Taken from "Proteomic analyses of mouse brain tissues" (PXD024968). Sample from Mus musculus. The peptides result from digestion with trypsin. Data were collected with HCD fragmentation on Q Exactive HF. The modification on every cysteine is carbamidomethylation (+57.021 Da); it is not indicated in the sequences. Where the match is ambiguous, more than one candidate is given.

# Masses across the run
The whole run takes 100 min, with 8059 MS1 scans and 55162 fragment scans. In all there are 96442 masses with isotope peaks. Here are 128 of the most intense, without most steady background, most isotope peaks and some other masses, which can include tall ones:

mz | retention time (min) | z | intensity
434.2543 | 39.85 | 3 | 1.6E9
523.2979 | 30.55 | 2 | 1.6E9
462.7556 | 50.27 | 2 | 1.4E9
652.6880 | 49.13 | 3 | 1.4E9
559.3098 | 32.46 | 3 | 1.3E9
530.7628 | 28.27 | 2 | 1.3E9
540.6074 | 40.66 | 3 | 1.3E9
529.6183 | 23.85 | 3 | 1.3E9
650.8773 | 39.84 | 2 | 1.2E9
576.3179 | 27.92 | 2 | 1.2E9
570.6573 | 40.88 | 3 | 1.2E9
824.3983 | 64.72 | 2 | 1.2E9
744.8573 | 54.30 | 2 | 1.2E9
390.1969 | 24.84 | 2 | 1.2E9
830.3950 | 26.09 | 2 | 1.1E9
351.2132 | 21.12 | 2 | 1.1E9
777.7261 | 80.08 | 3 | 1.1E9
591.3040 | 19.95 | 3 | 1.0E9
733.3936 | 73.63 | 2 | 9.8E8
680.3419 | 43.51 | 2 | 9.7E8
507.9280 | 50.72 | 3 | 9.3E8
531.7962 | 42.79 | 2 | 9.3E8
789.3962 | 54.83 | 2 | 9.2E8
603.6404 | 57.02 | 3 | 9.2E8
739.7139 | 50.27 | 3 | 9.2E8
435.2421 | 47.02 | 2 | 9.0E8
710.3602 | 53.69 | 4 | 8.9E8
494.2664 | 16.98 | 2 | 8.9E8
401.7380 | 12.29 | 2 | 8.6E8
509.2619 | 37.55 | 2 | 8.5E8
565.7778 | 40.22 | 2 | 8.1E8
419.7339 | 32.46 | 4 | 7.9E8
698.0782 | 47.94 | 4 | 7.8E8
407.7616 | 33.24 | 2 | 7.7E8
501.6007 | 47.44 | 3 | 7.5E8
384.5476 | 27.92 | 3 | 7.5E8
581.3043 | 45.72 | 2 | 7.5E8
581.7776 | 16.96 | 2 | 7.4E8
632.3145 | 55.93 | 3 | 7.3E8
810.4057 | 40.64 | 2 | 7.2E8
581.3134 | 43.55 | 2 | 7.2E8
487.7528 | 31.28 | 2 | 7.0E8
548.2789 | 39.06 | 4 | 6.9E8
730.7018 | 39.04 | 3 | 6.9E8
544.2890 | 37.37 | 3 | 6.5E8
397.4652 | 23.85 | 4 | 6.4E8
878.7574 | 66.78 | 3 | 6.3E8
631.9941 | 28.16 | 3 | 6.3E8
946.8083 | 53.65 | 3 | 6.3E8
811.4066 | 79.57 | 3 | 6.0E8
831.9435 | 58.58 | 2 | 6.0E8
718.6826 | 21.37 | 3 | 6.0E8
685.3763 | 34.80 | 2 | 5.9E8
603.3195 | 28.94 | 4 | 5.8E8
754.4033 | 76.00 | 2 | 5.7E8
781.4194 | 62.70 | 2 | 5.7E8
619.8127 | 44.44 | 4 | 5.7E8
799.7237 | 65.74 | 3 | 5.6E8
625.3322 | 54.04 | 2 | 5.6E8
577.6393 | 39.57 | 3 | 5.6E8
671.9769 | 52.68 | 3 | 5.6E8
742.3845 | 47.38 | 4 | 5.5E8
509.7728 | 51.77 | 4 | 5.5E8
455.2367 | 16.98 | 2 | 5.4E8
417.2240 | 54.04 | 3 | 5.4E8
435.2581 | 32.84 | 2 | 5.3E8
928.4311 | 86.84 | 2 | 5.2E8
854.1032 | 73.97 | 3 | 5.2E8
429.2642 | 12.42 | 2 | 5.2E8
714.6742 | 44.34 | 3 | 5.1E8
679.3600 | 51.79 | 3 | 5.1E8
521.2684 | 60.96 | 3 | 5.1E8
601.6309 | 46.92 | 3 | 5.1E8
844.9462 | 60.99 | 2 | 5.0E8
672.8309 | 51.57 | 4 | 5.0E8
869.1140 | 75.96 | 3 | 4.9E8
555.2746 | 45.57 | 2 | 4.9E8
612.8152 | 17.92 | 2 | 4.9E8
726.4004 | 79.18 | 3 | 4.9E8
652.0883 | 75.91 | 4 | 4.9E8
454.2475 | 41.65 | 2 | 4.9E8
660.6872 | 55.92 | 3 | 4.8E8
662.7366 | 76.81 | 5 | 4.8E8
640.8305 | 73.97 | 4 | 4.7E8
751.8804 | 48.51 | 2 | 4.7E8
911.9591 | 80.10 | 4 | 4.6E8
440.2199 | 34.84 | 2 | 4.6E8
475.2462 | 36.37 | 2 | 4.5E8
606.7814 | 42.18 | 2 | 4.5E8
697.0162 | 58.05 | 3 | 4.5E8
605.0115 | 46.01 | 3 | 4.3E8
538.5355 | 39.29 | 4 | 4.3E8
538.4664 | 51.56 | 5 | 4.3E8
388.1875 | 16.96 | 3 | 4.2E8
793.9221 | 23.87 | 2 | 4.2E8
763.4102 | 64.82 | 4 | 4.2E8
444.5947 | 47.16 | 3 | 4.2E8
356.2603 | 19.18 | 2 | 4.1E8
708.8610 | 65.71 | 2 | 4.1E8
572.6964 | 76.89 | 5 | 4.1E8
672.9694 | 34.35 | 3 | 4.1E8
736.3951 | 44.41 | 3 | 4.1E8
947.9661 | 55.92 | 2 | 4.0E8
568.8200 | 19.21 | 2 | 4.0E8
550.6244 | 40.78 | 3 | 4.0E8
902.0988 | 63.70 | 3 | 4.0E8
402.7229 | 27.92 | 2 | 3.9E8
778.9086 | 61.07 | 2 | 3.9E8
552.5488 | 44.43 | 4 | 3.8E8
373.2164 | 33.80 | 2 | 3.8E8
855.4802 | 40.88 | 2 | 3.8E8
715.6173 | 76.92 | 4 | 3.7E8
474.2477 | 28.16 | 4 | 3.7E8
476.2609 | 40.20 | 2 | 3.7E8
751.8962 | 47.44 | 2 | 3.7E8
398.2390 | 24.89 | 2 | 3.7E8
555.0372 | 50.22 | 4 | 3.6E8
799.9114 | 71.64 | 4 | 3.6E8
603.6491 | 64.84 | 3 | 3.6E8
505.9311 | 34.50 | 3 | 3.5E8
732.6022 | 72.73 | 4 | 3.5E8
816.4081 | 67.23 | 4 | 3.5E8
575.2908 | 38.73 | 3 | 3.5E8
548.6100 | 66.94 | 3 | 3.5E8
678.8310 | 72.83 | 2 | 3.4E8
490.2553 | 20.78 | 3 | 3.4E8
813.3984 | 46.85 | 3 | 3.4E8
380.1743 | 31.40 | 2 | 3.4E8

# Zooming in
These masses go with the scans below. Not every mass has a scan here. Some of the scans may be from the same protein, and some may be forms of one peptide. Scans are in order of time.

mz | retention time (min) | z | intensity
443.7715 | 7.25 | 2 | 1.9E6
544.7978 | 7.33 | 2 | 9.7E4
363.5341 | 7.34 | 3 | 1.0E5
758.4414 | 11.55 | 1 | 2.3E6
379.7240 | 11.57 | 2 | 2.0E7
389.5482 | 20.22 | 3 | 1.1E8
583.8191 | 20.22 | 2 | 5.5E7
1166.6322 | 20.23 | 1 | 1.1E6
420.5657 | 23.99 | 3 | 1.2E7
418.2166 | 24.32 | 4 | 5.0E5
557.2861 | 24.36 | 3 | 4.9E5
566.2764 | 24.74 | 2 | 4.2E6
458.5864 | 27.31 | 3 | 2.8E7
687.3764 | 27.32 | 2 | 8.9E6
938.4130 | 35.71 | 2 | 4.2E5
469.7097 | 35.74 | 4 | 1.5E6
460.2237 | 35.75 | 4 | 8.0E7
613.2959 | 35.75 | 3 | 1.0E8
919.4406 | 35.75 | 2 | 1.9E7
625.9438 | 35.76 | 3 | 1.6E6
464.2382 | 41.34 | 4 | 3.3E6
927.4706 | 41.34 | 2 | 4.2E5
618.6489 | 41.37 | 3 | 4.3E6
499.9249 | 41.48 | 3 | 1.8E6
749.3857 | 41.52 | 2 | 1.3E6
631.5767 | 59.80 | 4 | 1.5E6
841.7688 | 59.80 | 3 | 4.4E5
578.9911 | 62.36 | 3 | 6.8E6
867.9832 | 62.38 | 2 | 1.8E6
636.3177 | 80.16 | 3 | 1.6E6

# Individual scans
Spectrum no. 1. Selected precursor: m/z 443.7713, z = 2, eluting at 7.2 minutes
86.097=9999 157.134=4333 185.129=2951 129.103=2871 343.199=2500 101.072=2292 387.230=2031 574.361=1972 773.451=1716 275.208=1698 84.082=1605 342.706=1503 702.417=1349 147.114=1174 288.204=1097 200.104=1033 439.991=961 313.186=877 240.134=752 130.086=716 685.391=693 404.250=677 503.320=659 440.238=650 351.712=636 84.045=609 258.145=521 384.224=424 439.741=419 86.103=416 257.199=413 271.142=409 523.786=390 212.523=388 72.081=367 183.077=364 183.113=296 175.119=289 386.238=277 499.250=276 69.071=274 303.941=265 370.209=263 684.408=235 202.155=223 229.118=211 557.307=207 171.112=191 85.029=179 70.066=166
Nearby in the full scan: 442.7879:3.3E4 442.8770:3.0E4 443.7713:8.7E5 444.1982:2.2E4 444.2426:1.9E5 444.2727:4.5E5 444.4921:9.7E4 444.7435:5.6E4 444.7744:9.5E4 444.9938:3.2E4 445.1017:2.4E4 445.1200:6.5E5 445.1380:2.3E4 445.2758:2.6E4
Interpreted peaks: {"y(1) +K": 147.114, "y(2) +K": 275.208, "y(3) +E": 404.250, "y(4) +V": 503.320, "y(5) +A": 574.361, "y(6) +Q": 702.417, "y(6)^2": 351.712, "y(7) +A": 773.451, "y(7)^2": 387.230, "b(2) +IA": 185.129, "b(3) +Q": 313.186, "b(4) +A": 384.224, "y(1)-H2O": 129.103, "y(1)-NH3": 130.086, "y(2)-H2O": 257.199, "y(3)-H2O": 386.238, "y(6)-H2O": 684.408, "y(6)-NH3": 685.391, "y(6)-H2O^2": 342.706, "y(6)-NH3^2": 343.199, "a(2)": 157.134, "internal AV": 171.112, "internal AQ": 200.104, "internal VE": 229.118, "internal EK-H2O": 240.134, "internal EK": 258.145, "internal AQA": 271.142, "internal AQAV": 370.209, "V immonium": 72.081, "E-H2O immonium": 84.045, "K-NH3 immonium": 84.082, "L/I immonium": 86.097, "Q immonium": 101.072}
Candidates, best first:
* IAQAVEKK (99%)
Source protein: Beta-enolase (Eno3, P21550)

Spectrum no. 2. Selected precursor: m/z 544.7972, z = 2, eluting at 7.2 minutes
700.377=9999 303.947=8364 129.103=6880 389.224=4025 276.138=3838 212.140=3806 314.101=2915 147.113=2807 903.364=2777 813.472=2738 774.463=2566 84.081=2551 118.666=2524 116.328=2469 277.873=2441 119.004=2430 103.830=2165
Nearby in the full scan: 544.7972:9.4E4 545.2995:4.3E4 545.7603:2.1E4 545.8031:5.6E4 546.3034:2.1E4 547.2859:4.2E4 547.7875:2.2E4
Interpreted peaks: {"y(1) +K": 147.113, "y(6)": 700.377, "y(7) +L": 813.472, "b(2) +M[Oxidation]K": 276.138, "b(3) +L": 389.224, "y(1)-H2O": 129.103, "b(2)-CH4SO": 212.140, "K-NH3 immonium": 84.081}
Candidates, best first:
* M[Oxidation]KLPGRENK (90%)
Source protein: Large ribosomal subunit protein eL18 (Rpl18, P35980)

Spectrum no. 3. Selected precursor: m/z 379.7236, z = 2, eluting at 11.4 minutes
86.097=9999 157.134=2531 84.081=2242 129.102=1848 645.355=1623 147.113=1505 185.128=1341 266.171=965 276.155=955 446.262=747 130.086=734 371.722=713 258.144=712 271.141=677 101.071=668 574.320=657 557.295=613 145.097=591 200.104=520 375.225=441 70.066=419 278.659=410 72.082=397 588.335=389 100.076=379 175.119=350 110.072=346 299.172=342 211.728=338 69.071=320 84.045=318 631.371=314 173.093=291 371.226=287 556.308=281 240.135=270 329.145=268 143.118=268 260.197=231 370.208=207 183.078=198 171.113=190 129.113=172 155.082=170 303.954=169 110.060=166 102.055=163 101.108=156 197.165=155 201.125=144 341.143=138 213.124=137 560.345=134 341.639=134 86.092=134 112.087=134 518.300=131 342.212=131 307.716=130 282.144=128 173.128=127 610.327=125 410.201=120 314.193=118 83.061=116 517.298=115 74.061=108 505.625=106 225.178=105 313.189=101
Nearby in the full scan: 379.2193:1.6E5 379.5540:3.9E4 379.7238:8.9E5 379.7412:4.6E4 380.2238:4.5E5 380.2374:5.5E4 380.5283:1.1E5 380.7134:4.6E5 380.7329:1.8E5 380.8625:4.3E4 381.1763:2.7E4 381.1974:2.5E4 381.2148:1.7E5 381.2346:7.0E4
Against scan 1, this peptide measures about 128.10 Da lighter. Recurring here: that scan's b(2), b(3) and y(1). Shifted by that mass: that scan's y(3) to 276.155 (y(2) here), y(4) to 375.225 (y(3) here), y(5) to 446.262 (y(4) here), y(6) to 574.320 (y(5) here), y(7) to 645.355 (y(6) here).
Interpreted peaks: {"y(1) +K": 147.113, "y(2) +E": 276.155, "y(3) +V": 375.225, "y(4) +A": 446.262, "y(5) +Q": 574.320, "y(6) +A": 645.355, "b(2) +IA": 185.128, "b(3) +Q": 313.189, "y(1)-H2O": 129.102, "y(1)-NH3": 130.086, "y(2)-H2O": 258.144, "y(5)-H2O": 556.308, "y(5)-NH3": 557.295, "y(5)-H2O^2": 278.659, "a(2)": 157.134, "internal AV-CO": 143.118, "internal AV": 171.113, "internal AQ": 200.104, "internal AQA": 271.141, "internal QAV": 299.172, "internal AQAV": 370.208, "V immonium": 72.082, "E-H2O immonium": 84.045, "K-NH3 immonium": 84.081, "L/I immonium": 86.097, "Q immonium": 101.071, "K immonium": 101.108, "E immonium": 102.055}
Candidates, best first:
* IAQAVEK (99%)
Source protein: Beta-enolase (Eno3, P21550)

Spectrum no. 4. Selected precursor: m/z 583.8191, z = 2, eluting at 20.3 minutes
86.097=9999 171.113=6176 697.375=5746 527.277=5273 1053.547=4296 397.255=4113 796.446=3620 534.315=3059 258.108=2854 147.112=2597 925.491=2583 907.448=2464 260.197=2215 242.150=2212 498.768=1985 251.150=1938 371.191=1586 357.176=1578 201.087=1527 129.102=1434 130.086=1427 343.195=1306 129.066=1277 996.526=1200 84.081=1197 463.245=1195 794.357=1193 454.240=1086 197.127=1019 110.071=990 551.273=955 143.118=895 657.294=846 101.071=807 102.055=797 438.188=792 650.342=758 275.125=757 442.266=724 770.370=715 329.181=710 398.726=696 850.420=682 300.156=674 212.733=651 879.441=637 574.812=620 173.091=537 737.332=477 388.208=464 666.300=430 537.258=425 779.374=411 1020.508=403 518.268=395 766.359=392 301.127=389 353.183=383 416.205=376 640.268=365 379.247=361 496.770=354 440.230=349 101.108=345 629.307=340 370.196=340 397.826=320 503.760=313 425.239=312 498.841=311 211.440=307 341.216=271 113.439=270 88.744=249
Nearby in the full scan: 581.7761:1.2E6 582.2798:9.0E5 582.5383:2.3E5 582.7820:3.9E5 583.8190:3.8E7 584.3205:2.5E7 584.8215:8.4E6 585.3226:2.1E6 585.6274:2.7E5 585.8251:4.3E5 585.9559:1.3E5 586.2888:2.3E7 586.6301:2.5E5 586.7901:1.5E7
Interpreted peaks: {"y(1) +K": 147.112, "y(2) +L": 260.197, "y(3) +H": 397.255, "y(4) +H": 534.315, "y(5) +Y": 697.375, "y(6) +V": 796.446, "y(6)^2": 398.726, "y(7) +E": 925.491, "y(7)^2": 463.245, "y(8) +A": 996.526, "y(8)^2": 498.768, "y(9) +G": 1053.547, "y(9)^2": 527.277, "b(2) +IG": 171.113, "b(3) +A": 242.150, "b(4) +E": 371.191, "b(8)": 907.448, "y(1)-H2O": 129.102, "y(1)-NH3": 130.086, "y(3)-H2O": 379.247, "y(7)-H2O^2": 454.240, "y(9)-H2O^2": 518.268, "b(4)-H2O": 353.183, "a(2)": 143.118, "a(4)": 343.195, "a(8)": 879.441, "p-H2O^2": 574.812, "internal GA-CO": 101.071, "internal GA": 129.066, "internal AE-CO": 173.091, "internal AE": 201.087, "internal HL": 251.150, "internal GAE": 258.108, "internal HH": 275.125, "internal AEV": 300.156, "internal YH": 301.127, "internal GAEV": 357.176, "internal HHL": 388.208, "internal YHH": 438.188, "internal VYHH": 537.258, "internal YHHL": 551.273, "K-NH3 immonium": 84.081, "L/I immonium": 86.097, "K immonium": 101.108, "E immonium": 102.055, "H immonium": 110.071}
Candidates, best first:
* IGAEVYHHLK (99%)
Source protein: Beta-enolase (Eno3, P21550)

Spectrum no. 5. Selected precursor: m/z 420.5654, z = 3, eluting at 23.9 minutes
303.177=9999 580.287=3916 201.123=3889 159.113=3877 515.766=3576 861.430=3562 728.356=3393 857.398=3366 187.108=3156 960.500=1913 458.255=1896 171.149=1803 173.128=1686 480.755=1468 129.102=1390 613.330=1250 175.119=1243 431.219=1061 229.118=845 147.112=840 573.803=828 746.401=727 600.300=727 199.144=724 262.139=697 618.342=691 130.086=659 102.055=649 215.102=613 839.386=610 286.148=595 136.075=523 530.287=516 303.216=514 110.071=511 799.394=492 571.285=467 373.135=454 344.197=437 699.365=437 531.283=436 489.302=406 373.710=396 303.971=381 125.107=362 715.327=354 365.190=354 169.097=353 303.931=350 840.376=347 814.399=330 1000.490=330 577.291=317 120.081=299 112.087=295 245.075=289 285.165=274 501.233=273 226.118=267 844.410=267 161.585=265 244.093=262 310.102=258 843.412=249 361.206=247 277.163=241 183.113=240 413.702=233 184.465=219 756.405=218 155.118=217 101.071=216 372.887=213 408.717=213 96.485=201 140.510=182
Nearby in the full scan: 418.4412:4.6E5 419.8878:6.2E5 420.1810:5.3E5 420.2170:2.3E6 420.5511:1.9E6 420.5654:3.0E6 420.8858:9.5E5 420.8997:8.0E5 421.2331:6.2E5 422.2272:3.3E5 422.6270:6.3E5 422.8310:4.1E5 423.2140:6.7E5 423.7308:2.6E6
Interpreted peaks: {"y(1) +K": 147.112, "y(2) +D": 262.139, "y(3) +V": 361.206, "y(4) +K": 489.302, "y(5) +E": 618.342, "y(6) +Q": 746.401, "y(6)^2": 373.710, "y(7) +D": 861.430, "y(7)^2": 431.219, "y(8) +V": 960.500, "y(8)^2": 480.755, "y(9)^2 +V": 530.287, "y(10)^2 +S": 573.803, "b(2) +LS": 201.123, "y(1)-H2O": 129.102, "y(1)-NH3": 130.086, "y(6)-NH3^2": 365.190, "y(7)-H2O": 843.412, "y(7)-NH3": 844.410, "b(2)-H2O": 183.113, "a(2)": 173.128, "internal DQE": 373.135, "internal DQEK": 501.233, "Q immonium": 101.071, "E immonium": 102.055}
Candidates, best first:
* LSVVDQEKVDK (99%)
Source protein: Beta-enolase (Eno3, P21550)

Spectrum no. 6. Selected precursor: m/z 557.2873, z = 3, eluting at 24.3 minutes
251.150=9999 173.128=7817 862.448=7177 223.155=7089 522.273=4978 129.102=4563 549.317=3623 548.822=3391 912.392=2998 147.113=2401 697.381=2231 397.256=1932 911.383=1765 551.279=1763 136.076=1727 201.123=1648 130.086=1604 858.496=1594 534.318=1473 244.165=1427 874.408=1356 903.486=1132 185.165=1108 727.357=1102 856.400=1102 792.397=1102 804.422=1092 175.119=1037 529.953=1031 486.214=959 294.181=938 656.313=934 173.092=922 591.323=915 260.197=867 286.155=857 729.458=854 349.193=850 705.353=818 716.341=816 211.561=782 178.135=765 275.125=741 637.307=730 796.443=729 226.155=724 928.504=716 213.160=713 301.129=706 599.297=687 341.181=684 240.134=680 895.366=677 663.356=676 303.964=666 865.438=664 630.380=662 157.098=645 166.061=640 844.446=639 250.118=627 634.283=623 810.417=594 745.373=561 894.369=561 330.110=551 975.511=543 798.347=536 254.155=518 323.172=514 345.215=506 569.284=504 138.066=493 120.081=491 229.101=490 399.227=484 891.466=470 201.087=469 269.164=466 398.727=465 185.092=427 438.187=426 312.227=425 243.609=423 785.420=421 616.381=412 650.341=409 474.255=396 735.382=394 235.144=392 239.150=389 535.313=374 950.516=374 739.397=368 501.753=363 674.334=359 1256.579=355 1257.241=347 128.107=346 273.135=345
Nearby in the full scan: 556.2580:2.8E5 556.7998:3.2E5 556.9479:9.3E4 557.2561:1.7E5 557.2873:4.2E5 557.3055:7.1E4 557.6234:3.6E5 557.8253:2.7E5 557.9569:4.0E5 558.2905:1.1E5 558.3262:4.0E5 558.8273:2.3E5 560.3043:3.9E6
Against scan 4, this peptide measures about 503.22 Da heavier. The peaks in common include that scan's y(1), y(2), y(3), y(4), y(5), y(6) and y(6)^2. Shifted by that mass: that scan's b(2) to 674.334 (b(6) here), b(3) to 745.373 (b(7) here), b(4) to 874.408 (b(8) here).
Interpreted peaks: {"y(1) +K": 147.113, "y(2) +L": 260.197, "y(3) +H": 397.256, "y(4) +H": 534.318, "y(5) +Y": 697.381, "y(5)^2": 349.193, "y(6) +V": 796.443, "y(6)^2": 398.727, "y(12)^2": 735.382, "b(2) +EA": 201.087, "b(6)": 674.334, "b(7) +A": 745.373, "b(8) +E": 874.408, "b(11)^2 +VYH": 637.307, "y(1)-H2O": 129.102, "y(1)-NH3": 130.086, "b(3)-H2O": 330.110, "b(4)-H2O": 486.214, "b(4)-H2O^2": 243.609, "b(5)-H2O": 599.297, "b(6)-H2O": 656.313, "b(7)-H2O": 727.357, "b(8)-H2O": 856.400, "b(11)-NH3": 1256.579, "a(2)": 173.092, "p-H2O^3": 551.279, "internal YHH": 438.187, "Y immonium": 136.076}
Candidates, best first:
* EAM[Oxidation]RIGAEVYHHLK (99%)
Source protein: Beta-enolase (Eno3, P21550)

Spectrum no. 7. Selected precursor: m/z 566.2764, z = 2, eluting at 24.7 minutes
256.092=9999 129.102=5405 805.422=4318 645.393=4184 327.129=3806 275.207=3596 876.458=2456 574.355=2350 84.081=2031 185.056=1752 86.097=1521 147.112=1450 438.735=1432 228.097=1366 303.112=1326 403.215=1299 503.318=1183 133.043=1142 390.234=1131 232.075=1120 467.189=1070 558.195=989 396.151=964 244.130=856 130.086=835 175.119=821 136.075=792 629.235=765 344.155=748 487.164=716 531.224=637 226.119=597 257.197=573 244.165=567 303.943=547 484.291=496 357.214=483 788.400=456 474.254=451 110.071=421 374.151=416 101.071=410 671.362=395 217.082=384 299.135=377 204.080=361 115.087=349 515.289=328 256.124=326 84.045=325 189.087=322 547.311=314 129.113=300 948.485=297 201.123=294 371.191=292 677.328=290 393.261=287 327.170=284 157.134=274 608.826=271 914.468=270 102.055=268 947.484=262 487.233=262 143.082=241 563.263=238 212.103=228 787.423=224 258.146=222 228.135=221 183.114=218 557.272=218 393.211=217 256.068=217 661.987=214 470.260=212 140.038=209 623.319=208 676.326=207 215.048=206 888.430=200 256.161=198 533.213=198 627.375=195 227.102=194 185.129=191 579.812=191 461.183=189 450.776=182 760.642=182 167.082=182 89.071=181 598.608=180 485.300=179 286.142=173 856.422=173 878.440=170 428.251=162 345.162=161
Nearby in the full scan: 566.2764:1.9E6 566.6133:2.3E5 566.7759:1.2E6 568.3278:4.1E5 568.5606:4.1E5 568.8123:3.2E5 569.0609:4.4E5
Interpreted peaks: {"y(1) +K": 147.112, "y(2) +P": 244.165, "y(5) +VGD": 515.289, "y(5)^2": 258.146, "y(7) +IC": 788.400, "b(3) +TNQ": 344.155, "y(1)-H2O": 129.102, "y(1)-NH3": 130.086, "b(3)-NH3": 327.129, "p-H2O^2": 557.272, "Q-NH3 immonium": 84.045, "K-NH3 immonium": 84.081, "L/I immonium": 86.097, "Q immonium": 101.071, "C(cam) immonium": 133.043}
Candidates, best first:
* TNQICVGDPK (80%)
Source protein: Gzmb protein (Gzmb, Q4FJY0), if the peptide is right

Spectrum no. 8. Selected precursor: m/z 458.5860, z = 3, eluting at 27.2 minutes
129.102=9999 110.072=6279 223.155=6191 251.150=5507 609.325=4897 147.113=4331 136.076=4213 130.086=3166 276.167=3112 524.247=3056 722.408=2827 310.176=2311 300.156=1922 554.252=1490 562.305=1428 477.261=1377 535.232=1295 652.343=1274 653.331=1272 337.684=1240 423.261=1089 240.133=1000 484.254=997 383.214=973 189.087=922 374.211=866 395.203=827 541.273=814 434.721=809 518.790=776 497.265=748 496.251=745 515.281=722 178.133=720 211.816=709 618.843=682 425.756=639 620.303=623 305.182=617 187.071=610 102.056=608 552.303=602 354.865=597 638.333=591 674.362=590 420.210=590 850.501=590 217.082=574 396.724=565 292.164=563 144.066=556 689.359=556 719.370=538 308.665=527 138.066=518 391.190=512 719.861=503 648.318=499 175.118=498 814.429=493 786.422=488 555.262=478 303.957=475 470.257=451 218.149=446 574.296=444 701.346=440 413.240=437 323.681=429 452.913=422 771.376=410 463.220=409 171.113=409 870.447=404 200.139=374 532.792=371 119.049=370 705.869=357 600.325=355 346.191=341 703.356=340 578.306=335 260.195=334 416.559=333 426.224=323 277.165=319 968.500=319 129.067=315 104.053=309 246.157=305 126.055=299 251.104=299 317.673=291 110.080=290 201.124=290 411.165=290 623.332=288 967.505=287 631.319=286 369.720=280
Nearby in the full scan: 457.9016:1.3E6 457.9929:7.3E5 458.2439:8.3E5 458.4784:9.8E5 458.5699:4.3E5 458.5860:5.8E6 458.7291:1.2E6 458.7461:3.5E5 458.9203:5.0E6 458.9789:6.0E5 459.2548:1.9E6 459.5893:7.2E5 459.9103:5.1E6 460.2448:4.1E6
Interpreted peaks: {"y(1) +K": 147.113, "y(2) +Y": 310.176, "y(3) +L": 423.261, "y(4) +E": 552.303, "y(5) +G": 609.325, "y(6) +L": 722.408, "y(7) +K": 850.501, "y(7)^2": 425.756, "y(9)^2 +GE": 518.790, "y(10)^2 +S": 562.305, "y(11)^2 +I": 618.843, "b(2) +HI": 251.150, "b(4) +SG": 395.203, "b(5) +E": 524.247, "b(6) +K": 652.343, "b(7)^2 +L": 383.214, "b(10)^2 +GEL": 532.792, "y(1)-H2O": 129.102, "y(1)-NH3": 130.086, "y(2)-H2O": 292.164, "b(6)-H2O^2": 317.673, "b(7)-H2O^2": 374.211, "a(2)": 223.155, "a(5)": 496.251, "p-NH3^3": 452.913, "internal LG": 171.113, "internal GE": 187.071, "internal IS": 201.124, "internal LGE": 300.156, "internal LGEL": 413.240, "internal GELY": 463.220, "E immonium": 102.056, "H immonium": 110.072, "Y immonium": 136.076}
Candidates, best first:
* HISGEKLGELYK (99%)
Source protein: Beta-enolase (Eno3, P21550)

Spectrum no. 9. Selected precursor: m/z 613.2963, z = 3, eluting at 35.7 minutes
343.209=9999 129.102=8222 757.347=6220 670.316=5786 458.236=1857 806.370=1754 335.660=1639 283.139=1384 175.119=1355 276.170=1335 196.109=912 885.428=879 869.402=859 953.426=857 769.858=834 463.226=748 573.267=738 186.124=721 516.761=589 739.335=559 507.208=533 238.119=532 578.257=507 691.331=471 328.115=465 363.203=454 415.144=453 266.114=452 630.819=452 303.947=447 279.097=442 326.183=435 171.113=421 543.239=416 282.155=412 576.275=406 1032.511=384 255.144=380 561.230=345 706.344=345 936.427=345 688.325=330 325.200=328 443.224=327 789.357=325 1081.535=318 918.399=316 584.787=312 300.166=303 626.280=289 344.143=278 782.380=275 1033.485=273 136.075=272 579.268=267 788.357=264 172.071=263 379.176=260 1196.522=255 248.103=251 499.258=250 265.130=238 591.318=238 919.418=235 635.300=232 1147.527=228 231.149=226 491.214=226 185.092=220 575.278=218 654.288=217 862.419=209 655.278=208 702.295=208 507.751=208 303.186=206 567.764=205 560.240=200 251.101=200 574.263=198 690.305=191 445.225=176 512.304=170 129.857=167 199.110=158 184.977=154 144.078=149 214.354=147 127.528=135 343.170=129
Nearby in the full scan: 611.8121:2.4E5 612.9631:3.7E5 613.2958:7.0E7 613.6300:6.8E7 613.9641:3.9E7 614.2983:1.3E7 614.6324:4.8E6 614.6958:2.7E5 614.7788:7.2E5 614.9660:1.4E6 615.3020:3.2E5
Interpreted peaks: {"y(1) +R": 175.119, "y(3) +PA": 343.209, "y(4) +D": 458.236, "y(5) +D": 573.267, "y(6) +P": 670.316, "y(6)^2": 335.660, "y(7) +S": 757.347, "y(7)^2": 379.176, "y(8) +K": 885.428, "y(8)^2": 443.224, "y(9) +F": 1032.511, "y(9)^2": 516.761, "y(10) +D": 1147.527, "y(10)^2": 574.263, "y(11)^2 +L": 630.819, "y(12)^2 +D": 688.325, "y(13)^2 +Y": 769.858, "y(15)^2 +GK": 862.419, "y(15)^3": 575.278, "b(2) +NG": 172.071, "b(3) +K": 300.166, "b(4) +Y": 463.226, "b(5) +D": 578.257, "b(6) +L": 691.331, "b(7) +D": 806.370, "b(8) +F": 953.426, "b(9) +K": 1081.535, "b(10)^2 +S": 584.787, "y(3)-H2O": 325.200, "y(3)-NH3": 326.183, "y(7)-H2O": 739.335, "y(9)-H2O^2": 507.751, "b(3)-H2O": 282.155, "b(3)-NH3": 283.139, "b(4)-H2O": 445.225, "b(5)-H2O": 560.240, "b(5)-NH3": 561.230, "b(7)-H2O": 788.357, "b(8)-NH3": 936.427, "b(10)-NH3^2": 576.275, "a(2)": 144.078, "internal SP": 185.092, "internal GK": 186.124, "internal YD-CO": 251.101, "internal FK": 276.170, "internal YD": 279.097, "internal PDD": 328.115, "internal DLD": 344.143, "internal FKS": 363.203, "internal SPDD": 415.144, "internal DLDF": 491.214, "internal YDLD": 507.208, "Y immonium": 136.075}
Candidates, best first:
* NGKYDLDFKSPDDPAR (99%)
Source protein: Beta-enolase (Eno3, P21550)

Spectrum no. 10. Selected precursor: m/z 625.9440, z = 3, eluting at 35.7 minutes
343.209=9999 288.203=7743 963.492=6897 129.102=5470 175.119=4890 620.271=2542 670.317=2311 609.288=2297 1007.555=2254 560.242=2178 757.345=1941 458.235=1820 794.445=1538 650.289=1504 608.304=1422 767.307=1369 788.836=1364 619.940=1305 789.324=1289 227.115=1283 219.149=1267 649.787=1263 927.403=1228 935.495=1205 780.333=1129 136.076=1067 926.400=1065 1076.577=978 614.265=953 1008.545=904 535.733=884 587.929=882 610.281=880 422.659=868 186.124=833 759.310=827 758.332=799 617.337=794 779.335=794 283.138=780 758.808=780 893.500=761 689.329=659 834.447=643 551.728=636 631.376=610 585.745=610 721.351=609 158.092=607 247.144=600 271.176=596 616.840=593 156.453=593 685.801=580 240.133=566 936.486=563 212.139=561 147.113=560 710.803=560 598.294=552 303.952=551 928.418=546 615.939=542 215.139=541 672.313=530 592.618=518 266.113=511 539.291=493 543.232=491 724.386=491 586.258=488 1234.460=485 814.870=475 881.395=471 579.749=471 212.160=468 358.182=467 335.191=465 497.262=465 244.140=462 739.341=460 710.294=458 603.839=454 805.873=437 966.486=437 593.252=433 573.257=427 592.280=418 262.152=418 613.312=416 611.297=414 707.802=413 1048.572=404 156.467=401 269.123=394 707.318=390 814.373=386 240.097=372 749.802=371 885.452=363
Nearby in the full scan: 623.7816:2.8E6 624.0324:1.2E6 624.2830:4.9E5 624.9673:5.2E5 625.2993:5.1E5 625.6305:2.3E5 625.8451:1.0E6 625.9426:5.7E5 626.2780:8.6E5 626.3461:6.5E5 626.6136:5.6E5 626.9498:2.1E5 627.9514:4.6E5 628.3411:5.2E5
Relative to scan 9, this peptide measures about 37.94 Da heavier. Shared peaks include that scan's y(1), y(3), y(4), y(5), y(6) and y(7). Shifted by that mass, divided by the ion's charge: that scan's y(11)^2 to 649.787, y(13)^2 to 788.836, y(15)^2 to 881.395, y(15)^3 to 587.929.
Interpreted peaks: {"y(1) +R": 175.119, "y(3) +PA": 343.209, "y(4) +D": 458.235, "y(5) +D": 573.257, "y(6) +P": 670.317, "y(7) +S": 757.345, "y(8) +K": 885.452, "y(10)^2 +D[Cation:Ca]F": 593.252, "y(11)^2 +L": 649.787, "y(13)^2 +YD": 788.836, "y(15)^2 +GK": 881.395, "y(15)^3": 587.929, "b(7)^2": 422.659, "b(9)^2 +FK": 560.242, "b(13)^2": 767.307, "y(1)-NH3": 158.092, "y(7)-H2O": 739.341, "y(13)-NH3^2": 780.333, "b(3)-NH3": 283.138, "b(9)-NH3^2": 551.728, "b(13)-NH3^2": 758.808, "p-H2O^3": 619.940, "p-NH3^3": 620.271, "Y immonium": 136.076, "y(11)^2 iso1": 650.289, "b(13)-NH3^2 iso1": 759.310}
Candidates, best first:
* NGKYDLDFKSPDDPAR plus a calcium ion in place of two protons (+37.947 Da), site not determined (90%)
Source protein: Beta-enolase (Eno3, P21550)

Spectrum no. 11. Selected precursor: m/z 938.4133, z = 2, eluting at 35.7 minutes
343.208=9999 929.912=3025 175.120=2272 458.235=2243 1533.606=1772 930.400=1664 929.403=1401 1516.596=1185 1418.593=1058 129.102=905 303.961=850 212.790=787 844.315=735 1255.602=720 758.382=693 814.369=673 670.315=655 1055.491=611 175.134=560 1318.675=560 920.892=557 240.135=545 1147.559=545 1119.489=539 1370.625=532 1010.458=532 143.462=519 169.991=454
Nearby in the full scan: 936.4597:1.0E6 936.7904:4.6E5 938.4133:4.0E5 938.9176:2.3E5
Interpreted peaks: {"y(1) +R": 175.120, "y(3) +PA": 343.208, "y(4) +D": 458.235, "y(6) +PD": 670.315, "b(7)": 844.315, "b(9) +FK": 1119.489, "b(12) +SPD": 1418.593, "b(13) +D": 1533.606, "b(13)-NH3": 1516.596, "p-H2O^2": 929.403, "p-NH3^2": 929.912}
Candidates, best first:
* NGKYDLDFKSPDDPAR and a calcium ion in place of two protons (+37.947 Da), position not fixed by the fragments (40%)
Source protein: Beta-enolase (Eno3, P21550), if the peptide is right

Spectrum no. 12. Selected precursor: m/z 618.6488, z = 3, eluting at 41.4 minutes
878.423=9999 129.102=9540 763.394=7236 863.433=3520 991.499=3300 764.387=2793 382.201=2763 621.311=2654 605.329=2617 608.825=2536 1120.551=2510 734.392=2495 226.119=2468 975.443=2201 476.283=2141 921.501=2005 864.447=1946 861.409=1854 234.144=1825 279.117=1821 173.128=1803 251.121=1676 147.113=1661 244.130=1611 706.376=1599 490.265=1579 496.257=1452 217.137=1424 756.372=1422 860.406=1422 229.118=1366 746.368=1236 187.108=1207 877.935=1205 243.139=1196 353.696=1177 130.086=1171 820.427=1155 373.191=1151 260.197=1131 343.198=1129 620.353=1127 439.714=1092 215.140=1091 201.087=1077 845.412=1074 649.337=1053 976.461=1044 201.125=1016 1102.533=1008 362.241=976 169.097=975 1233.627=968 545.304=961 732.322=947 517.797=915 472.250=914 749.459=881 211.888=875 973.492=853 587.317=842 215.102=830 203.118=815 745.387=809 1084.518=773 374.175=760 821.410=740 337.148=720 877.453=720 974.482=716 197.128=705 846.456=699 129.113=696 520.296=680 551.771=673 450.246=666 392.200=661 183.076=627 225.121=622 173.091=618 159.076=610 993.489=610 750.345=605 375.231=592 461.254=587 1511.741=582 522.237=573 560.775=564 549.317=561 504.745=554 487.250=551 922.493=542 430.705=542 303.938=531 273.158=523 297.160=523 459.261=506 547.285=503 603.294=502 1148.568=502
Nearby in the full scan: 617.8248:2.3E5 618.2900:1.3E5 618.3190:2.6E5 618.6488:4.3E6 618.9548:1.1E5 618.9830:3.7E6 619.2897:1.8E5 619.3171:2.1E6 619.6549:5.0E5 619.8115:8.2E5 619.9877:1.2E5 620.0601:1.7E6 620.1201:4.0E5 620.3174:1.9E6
Interpreted peaks: {"y(1) +K": 147.113, "y(2) +S": 234.144, "y(3) +K": 362.241, "y(4) +N": 476.283, "y(5) +E": 605.329, "y(6) +T": 706.376, "y(6)^2": 353.696, "y(7) +G": 763.394, "y(7)^2": 382.201, "y(8) +D": 878.423, "y(8)^2": 439.714, "y(9) +L": 991.499, "y(9)^2": 496.257, "y(10) +E": 1120.551, "y(10)^2": 560.775, "y(11) +I": 1233.627, "y(13) +FM": 1511.741, "y(13)^2": 756.372, "y(14)^2 +K": 820.427, "y(14)^3": 547.285, "y(15)^2 +D": 877.935, "b(2) +VD": 215.102, "b(3) +K": 343.198, "b(4) +F": 490.265, "b(5) +M": 621.311, "b(6) +I": 734.392, "b(7) +E": 863.433, "b(10) +LDG": 1148.568, "y(1)-H2O": 129.102, "y(1)-NH3": 130.086, "y(4)-NH3": 459.261, "y(5)-H2O": 587.317, "y(7)-H2O": 745.387, "y(7)-NH3": 746.368, "y(7)-H2O^2": 373.191, "y(8)-H2O": 860.406, "y(8)-H2O^2": 430.705, "y(9)-H2O": 973.492, "y(9)-NH3": 974.482, "y(9)-H2O^2": 487.250, "y(10)-H2O": 1102.533, "y(10)-H2O^2": 551.771, "b(4)-H2O": 472.250, "b(5)-H2O": 603.294, "b(7)-H2O": 845.412, "a(2)": 187.108, "internal GT": 159.076, "internal LD-CO": 201.125, "internal LD": 229.118, "internal DK": 244.130, "internal FM-CO": 251.121, "internal FM": 279.117, "internal MIE": 374.175, "internal FMI": 392.200, "internal KFMI": 520.296, "internal DKFM": 522.237}
Candidates, best first:
* VDKFMIELDGTENKSK (99%)
Source protein: Beta-enolase (Eno3, P21550)

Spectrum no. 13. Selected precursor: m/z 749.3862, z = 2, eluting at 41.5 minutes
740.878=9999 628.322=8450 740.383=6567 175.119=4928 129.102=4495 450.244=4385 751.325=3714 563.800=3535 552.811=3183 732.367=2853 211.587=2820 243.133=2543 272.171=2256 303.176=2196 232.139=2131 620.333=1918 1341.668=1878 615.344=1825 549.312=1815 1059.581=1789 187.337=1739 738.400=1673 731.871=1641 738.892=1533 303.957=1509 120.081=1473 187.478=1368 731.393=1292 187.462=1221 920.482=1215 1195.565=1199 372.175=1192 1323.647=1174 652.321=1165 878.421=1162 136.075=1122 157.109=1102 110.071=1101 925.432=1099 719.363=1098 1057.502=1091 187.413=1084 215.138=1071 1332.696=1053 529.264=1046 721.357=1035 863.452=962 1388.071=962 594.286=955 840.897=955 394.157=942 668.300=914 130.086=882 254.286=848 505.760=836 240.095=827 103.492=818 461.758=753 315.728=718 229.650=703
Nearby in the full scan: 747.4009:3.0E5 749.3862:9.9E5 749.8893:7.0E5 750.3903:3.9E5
Interpreted peaks: {"y(1) +R": 175.119, "y(2) +G": 232.139, "y(3) +A": 303.176, "y(4) +F": 450.244, "y(5) +V": 549.312, "y(9)": 920.482, "y(11)^2 +AL": 552.811, "y(12)^2 +E[Cation:Na]": 628.322, "b(2) +IE": 243.133, "b(3) +E[Cation:Na]": 394.157, "b(8)": 878.421, "b(13)": 1323.647, "y(1)-H2O": 157.109, "a(2)": 215.138, "p-H2O^2": 740.383, "p-NH3^2": 740.878, "F immonium": 120.081}
Candidates, best first:
* IEEALGDKAVFAGR, carrying a sodium ion in place of a proton (+21.982 Da) at an undetermined site (90%)
Source protein: Beta-enolase (Eno3, P21550)

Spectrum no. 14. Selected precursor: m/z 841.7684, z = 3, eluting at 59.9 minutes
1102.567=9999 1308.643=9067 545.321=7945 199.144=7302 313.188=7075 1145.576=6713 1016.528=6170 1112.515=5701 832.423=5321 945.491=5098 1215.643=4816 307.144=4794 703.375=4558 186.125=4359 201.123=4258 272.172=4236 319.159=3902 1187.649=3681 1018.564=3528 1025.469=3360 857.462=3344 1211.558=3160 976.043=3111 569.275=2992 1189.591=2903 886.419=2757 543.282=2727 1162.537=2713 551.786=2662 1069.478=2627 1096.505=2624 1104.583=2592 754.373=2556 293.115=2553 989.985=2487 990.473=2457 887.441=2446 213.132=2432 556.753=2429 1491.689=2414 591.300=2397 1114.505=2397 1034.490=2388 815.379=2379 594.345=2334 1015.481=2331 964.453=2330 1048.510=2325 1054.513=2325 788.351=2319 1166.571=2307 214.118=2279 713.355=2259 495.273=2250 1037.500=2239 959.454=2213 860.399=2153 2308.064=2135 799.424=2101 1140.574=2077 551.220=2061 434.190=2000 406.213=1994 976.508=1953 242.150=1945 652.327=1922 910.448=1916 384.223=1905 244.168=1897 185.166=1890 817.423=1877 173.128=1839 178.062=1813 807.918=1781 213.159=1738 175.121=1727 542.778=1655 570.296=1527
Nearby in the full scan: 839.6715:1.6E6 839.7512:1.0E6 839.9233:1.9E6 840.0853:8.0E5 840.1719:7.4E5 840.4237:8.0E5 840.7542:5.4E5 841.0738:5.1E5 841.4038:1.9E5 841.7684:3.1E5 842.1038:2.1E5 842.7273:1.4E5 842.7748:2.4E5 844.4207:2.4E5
Interpreted peaks: {"y(3) +GDK": 319.159, "y(4) +D": 434.190, "y(6) +LR": 703.375, "y(7) +E": 832.423, "y(8) +L": 945.491, "y(9) +A": 1016.528, "y(10) +E": 1145.576, "y(11) +Y": 1308.643, "y(19)^2": 989.985, "b(5)": 545.321, "b(9)": 857.462, "b(12) +STG": 1102.567, "b(12)^2": 551.786, "b(13) +I": 1215.643, "b(15)^2 +YE": 754.373, "y(7)-NH3": 815.379, "b(12)-H2O^2": 542.778, "b(12)-NH3^2": 543.282, "a(13)": 1187.649, "internal AAV": 242.150}
Candidates, best first:
* FRAAVPSGASTGIYEALELRDGDK (90%)
Source protein: Beta-enolase (Eno3, P21550) (or a close relative)

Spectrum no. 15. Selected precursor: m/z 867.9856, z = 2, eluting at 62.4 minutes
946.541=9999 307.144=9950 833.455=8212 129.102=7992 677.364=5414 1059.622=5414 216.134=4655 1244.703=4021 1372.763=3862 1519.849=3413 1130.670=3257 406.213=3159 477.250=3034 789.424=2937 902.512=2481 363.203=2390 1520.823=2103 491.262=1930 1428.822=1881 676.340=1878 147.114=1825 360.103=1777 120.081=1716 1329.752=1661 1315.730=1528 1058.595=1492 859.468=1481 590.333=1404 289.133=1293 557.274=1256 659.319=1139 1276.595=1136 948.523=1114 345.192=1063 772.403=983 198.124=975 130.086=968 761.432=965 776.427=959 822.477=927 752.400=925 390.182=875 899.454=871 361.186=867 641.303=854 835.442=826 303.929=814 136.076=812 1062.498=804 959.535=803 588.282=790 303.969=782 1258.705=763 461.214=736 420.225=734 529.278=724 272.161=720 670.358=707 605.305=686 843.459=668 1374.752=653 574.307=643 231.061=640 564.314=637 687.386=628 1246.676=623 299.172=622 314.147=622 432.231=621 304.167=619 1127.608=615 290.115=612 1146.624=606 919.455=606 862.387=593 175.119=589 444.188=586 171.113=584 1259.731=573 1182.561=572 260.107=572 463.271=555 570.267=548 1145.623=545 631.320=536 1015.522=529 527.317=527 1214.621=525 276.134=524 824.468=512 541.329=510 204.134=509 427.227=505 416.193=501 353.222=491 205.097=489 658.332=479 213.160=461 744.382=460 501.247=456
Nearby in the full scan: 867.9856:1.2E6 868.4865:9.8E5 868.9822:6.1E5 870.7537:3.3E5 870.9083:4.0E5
Interpreted peaks: {"y(1) +K": 147.114, "y(2) +C": 307.144, "y(3) +V": 406.213, "y(4) +A": 477.250, "y(5) +L": 590.333, "y(6) +S": 677.364, "y(7) +V": 776.427, "y(8) +G": 833.455, "y(9) +L": 946.541, "y(10) +I": 1059.622, "y(11) +A": 1130.670, "y(12) +N": 1244.703, "y(13) +A": 1315.730, "y(14) +G": 1372.763, "y(16)^2 +KF": 824.468, "b(2) +SK": 216.134, "b(3) +F": 363.203, "b(4) +G": 420.225, "b(5) +A": 491.262, "b(6) +N": 605.305, "b(7) +A": 676.340, "b(8) +I": 789.424, "b(9) +L": 902.512, "b(10) +G": 959.535, "b(11) +V": 1058.595, "b(12) +S": 1145.623, "b(13) +L": 1258.705, "b(14) +A": 1329.752, "b(15) +V": 1428.822, "y(1)-H2O": 129.102, "y(1)-NH3": 130.086, "y(2)-H2O": 289.133, "y(2)-NH3": 290.115, "b(2)-H2O": 198.124, "b(3)-H2O": 345.192, "b(6)-NH3": 588.282, "b(7)-H2O": 658.332, "b(7)-NH3": 659.319, "b(8)-NH3": 772.403, "b(12)-H2O^2": 564.314, "a(8)": 761.432, "p-NH3^2": 859.468, "internal LG": 171.113, "internal FG": 205.097, "internal VC": 260.107, "internal SLA": 272.161, "internal FGA": 276.134, "internal NAI": 299.172, "internal GANA": 314.147, "F immonium": 120.081, "b(12) iso1": 1146.624}
Candidates, best first:
* SKFGANAILGVSLAVCK (99%)
Source protein: Beta-enolase (Eno3, P21550) (or a close relative)

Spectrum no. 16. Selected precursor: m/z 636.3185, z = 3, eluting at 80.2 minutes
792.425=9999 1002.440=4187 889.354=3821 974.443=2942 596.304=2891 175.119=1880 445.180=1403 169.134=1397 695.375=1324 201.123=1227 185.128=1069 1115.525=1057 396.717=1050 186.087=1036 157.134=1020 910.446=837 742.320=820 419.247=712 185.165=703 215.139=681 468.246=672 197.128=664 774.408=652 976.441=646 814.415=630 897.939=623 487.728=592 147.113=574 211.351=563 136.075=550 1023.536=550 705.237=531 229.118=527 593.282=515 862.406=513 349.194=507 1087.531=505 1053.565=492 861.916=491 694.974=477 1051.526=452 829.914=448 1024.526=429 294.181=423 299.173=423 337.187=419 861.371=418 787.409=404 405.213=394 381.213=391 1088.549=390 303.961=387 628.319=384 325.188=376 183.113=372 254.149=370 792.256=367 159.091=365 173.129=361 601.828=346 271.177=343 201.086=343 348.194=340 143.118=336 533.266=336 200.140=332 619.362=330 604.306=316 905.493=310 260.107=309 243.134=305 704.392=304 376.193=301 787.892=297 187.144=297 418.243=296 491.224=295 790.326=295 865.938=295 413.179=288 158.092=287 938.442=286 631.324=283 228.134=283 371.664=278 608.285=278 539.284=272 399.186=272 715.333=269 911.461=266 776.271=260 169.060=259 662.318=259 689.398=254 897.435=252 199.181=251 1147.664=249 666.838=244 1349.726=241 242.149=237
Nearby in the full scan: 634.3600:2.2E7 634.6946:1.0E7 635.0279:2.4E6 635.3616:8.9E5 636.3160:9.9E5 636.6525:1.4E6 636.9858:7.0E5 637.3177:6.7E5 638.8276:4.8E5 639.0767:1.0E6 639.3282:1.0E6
Interpreted peaks: {"y(1) +K": 147.113, "y(2) +F": 294.181, "y(3) +S": 381.213, "y(4) +S": 468.246, "y(5) +A": 539.284, "y(6) +G": 596.304, "y(7) +V": 695.375, "y(7)^2": 348.194, "y(8) +P": 792.425, "y(8)^2": 396.717, "y(15)^2": 861.916, "y(16)^2 +A": 897.435, "b(2) +LA": 185.128, "b(6)": 742.320, "b(7) +M[Oxidation]": 889.354, "b(8) +I": 1002.440, "b(9) +L": 1115.525, "y(8)-H2O": 774.408, "y(15)-CH4SO^2": 829.914, "b(8)-CH4SO": 938.442, "b(9)-CH4SO": 1051.526, "a(2)": 157.134, "a(8)": 974.443, "a(9)": 1087.531, "internal PV-CO": 169.134, "internal PV": 197.128, "internal VGA": 228.134, "internal PVG": 254.149, "internal MQ": 260.107, "internal PVGA": 325.188}
Candidates, best first:
* LAMQEFM[Oxidation]ILPVGASSFK + a sodium ion in place of a proton (+21.982 Da) (site open) (90%)
Source protein: Beta-enolase (Eno3, P21550)

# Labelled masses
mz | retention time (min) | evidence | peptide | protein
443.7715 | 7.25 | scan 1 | IAQAVEKK | Eno3
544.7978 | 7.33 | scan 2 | M[Oxidation]KLPGRENK | Rpl18
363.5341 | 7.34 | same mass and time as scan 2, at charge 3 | M[Oxidation]KLPGRENK | Rpl18
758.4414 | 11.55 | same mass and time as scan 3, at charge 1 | IAQAVEK | Eno3
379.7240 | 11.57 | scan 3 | IAQAVEK | Eno3
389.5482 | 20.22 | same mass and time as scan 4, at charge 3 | IGAEVYHHLK | Eno3
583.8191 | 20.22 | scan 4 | IGAEVYHHLK | Eno3
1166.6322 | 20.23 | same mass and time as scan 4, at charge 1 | IGAEVYHHLK | Eno3
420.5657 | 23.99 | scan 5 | LSVVDQEKVDK | Eno3
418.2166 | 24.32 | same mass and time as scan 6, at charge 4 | EAM[Oxidation]RIGAEVYHHLK | Eno3
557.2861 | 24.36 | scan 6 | EAM[Oxidation]RIGAEVYHHLK | Eno3
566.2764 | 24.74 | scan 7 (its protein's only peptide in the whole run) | TNQICVGDPK (uncertain) | Gzmb, if the peptide is right (rests on one peptide)
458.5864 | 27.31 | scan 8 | HISGEKLGELYK | Eno3
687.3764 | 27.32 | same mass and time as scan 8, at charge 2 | HISGEKLGELYK | Eno3
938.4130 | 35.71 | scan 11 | NGKYDLDFKSPDDPAR and a calcium ion in place of two protons (+37.947 Da), position not fixed by the fragments (only a guess) | Eno3, if the peptide is right
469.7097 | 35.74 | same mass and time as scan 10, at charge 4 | NGKYDLDFKSPDDPAR with a calcium ion in place of two protons (+37.947 Da) (unlocalised) | Eno3
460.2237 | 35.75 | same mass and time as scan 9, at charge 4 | NGKYDLDFKSPDDPAR | Eno3
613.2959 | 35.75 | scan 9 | NGKYDLDFKSPDDPAR | Eno3
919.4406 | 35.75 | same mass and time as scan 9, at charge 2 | NGKYDLDFKSPDDPAR | Eno3
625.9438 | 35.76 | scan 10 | NGKYDLDFKSPDDPAR with a calcium ion in place of two protons (+37.947 Da) (unlocalised) | Eno3
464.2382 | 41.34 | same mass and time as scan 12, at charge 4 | VDKFMIELDGTENKSK | Eno3
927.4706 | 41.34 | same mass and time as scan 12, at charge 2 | VDKFMIELDGTENKSK | Eno3
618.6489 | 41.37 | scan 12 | VDKFMIELDGTENKSK | Eno3
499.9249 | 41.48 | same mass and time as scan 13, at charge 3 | IEEALGDKAVFAGR, carrying a sodium ion in place of a proton (+21.982 Da) at an undetermined site | Eno3
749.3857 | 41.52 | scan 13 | IEEALGDKAVFAGR + a sodium ion in place of a proton (+21.982 Da) (site open) | Eno3
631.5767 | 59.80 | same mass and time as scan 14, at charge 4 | FRAAVPSGASTGIYEALELRDGDK | Eno3 (or a close relative)
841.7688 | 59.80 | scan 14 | FRAAVPSGASTGIYEALELRDGDK | Eno3 (or a close relative)
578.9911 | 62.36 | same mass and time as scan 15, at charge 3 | SKFGANAILGVSLAVCK | Eno3 (or a close relative)
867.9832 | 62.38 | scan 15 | SKFGANAILGVSLAVCK | Eno3 (or a close relative)
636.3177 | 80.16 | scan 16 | LAMQEFM[Oxidation]ILPVGASSFK with a sodium ion in place of a proton (+21.982 Da) (unlocalised) | Eno3

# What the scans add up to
- Scans 1, 3, 4, 5, 6, 8, 9, 10, 12, 13, 14, 15 and 16: 12 peptides of Beta-enolase (Eno3, P21550). These scans cover residues 31-54, 82-120, 163-193, 254-281, 328-335 and 413-426 of its 434 residues. 2 of the peptides could also come from a close relative. Scan 11 may belong here too.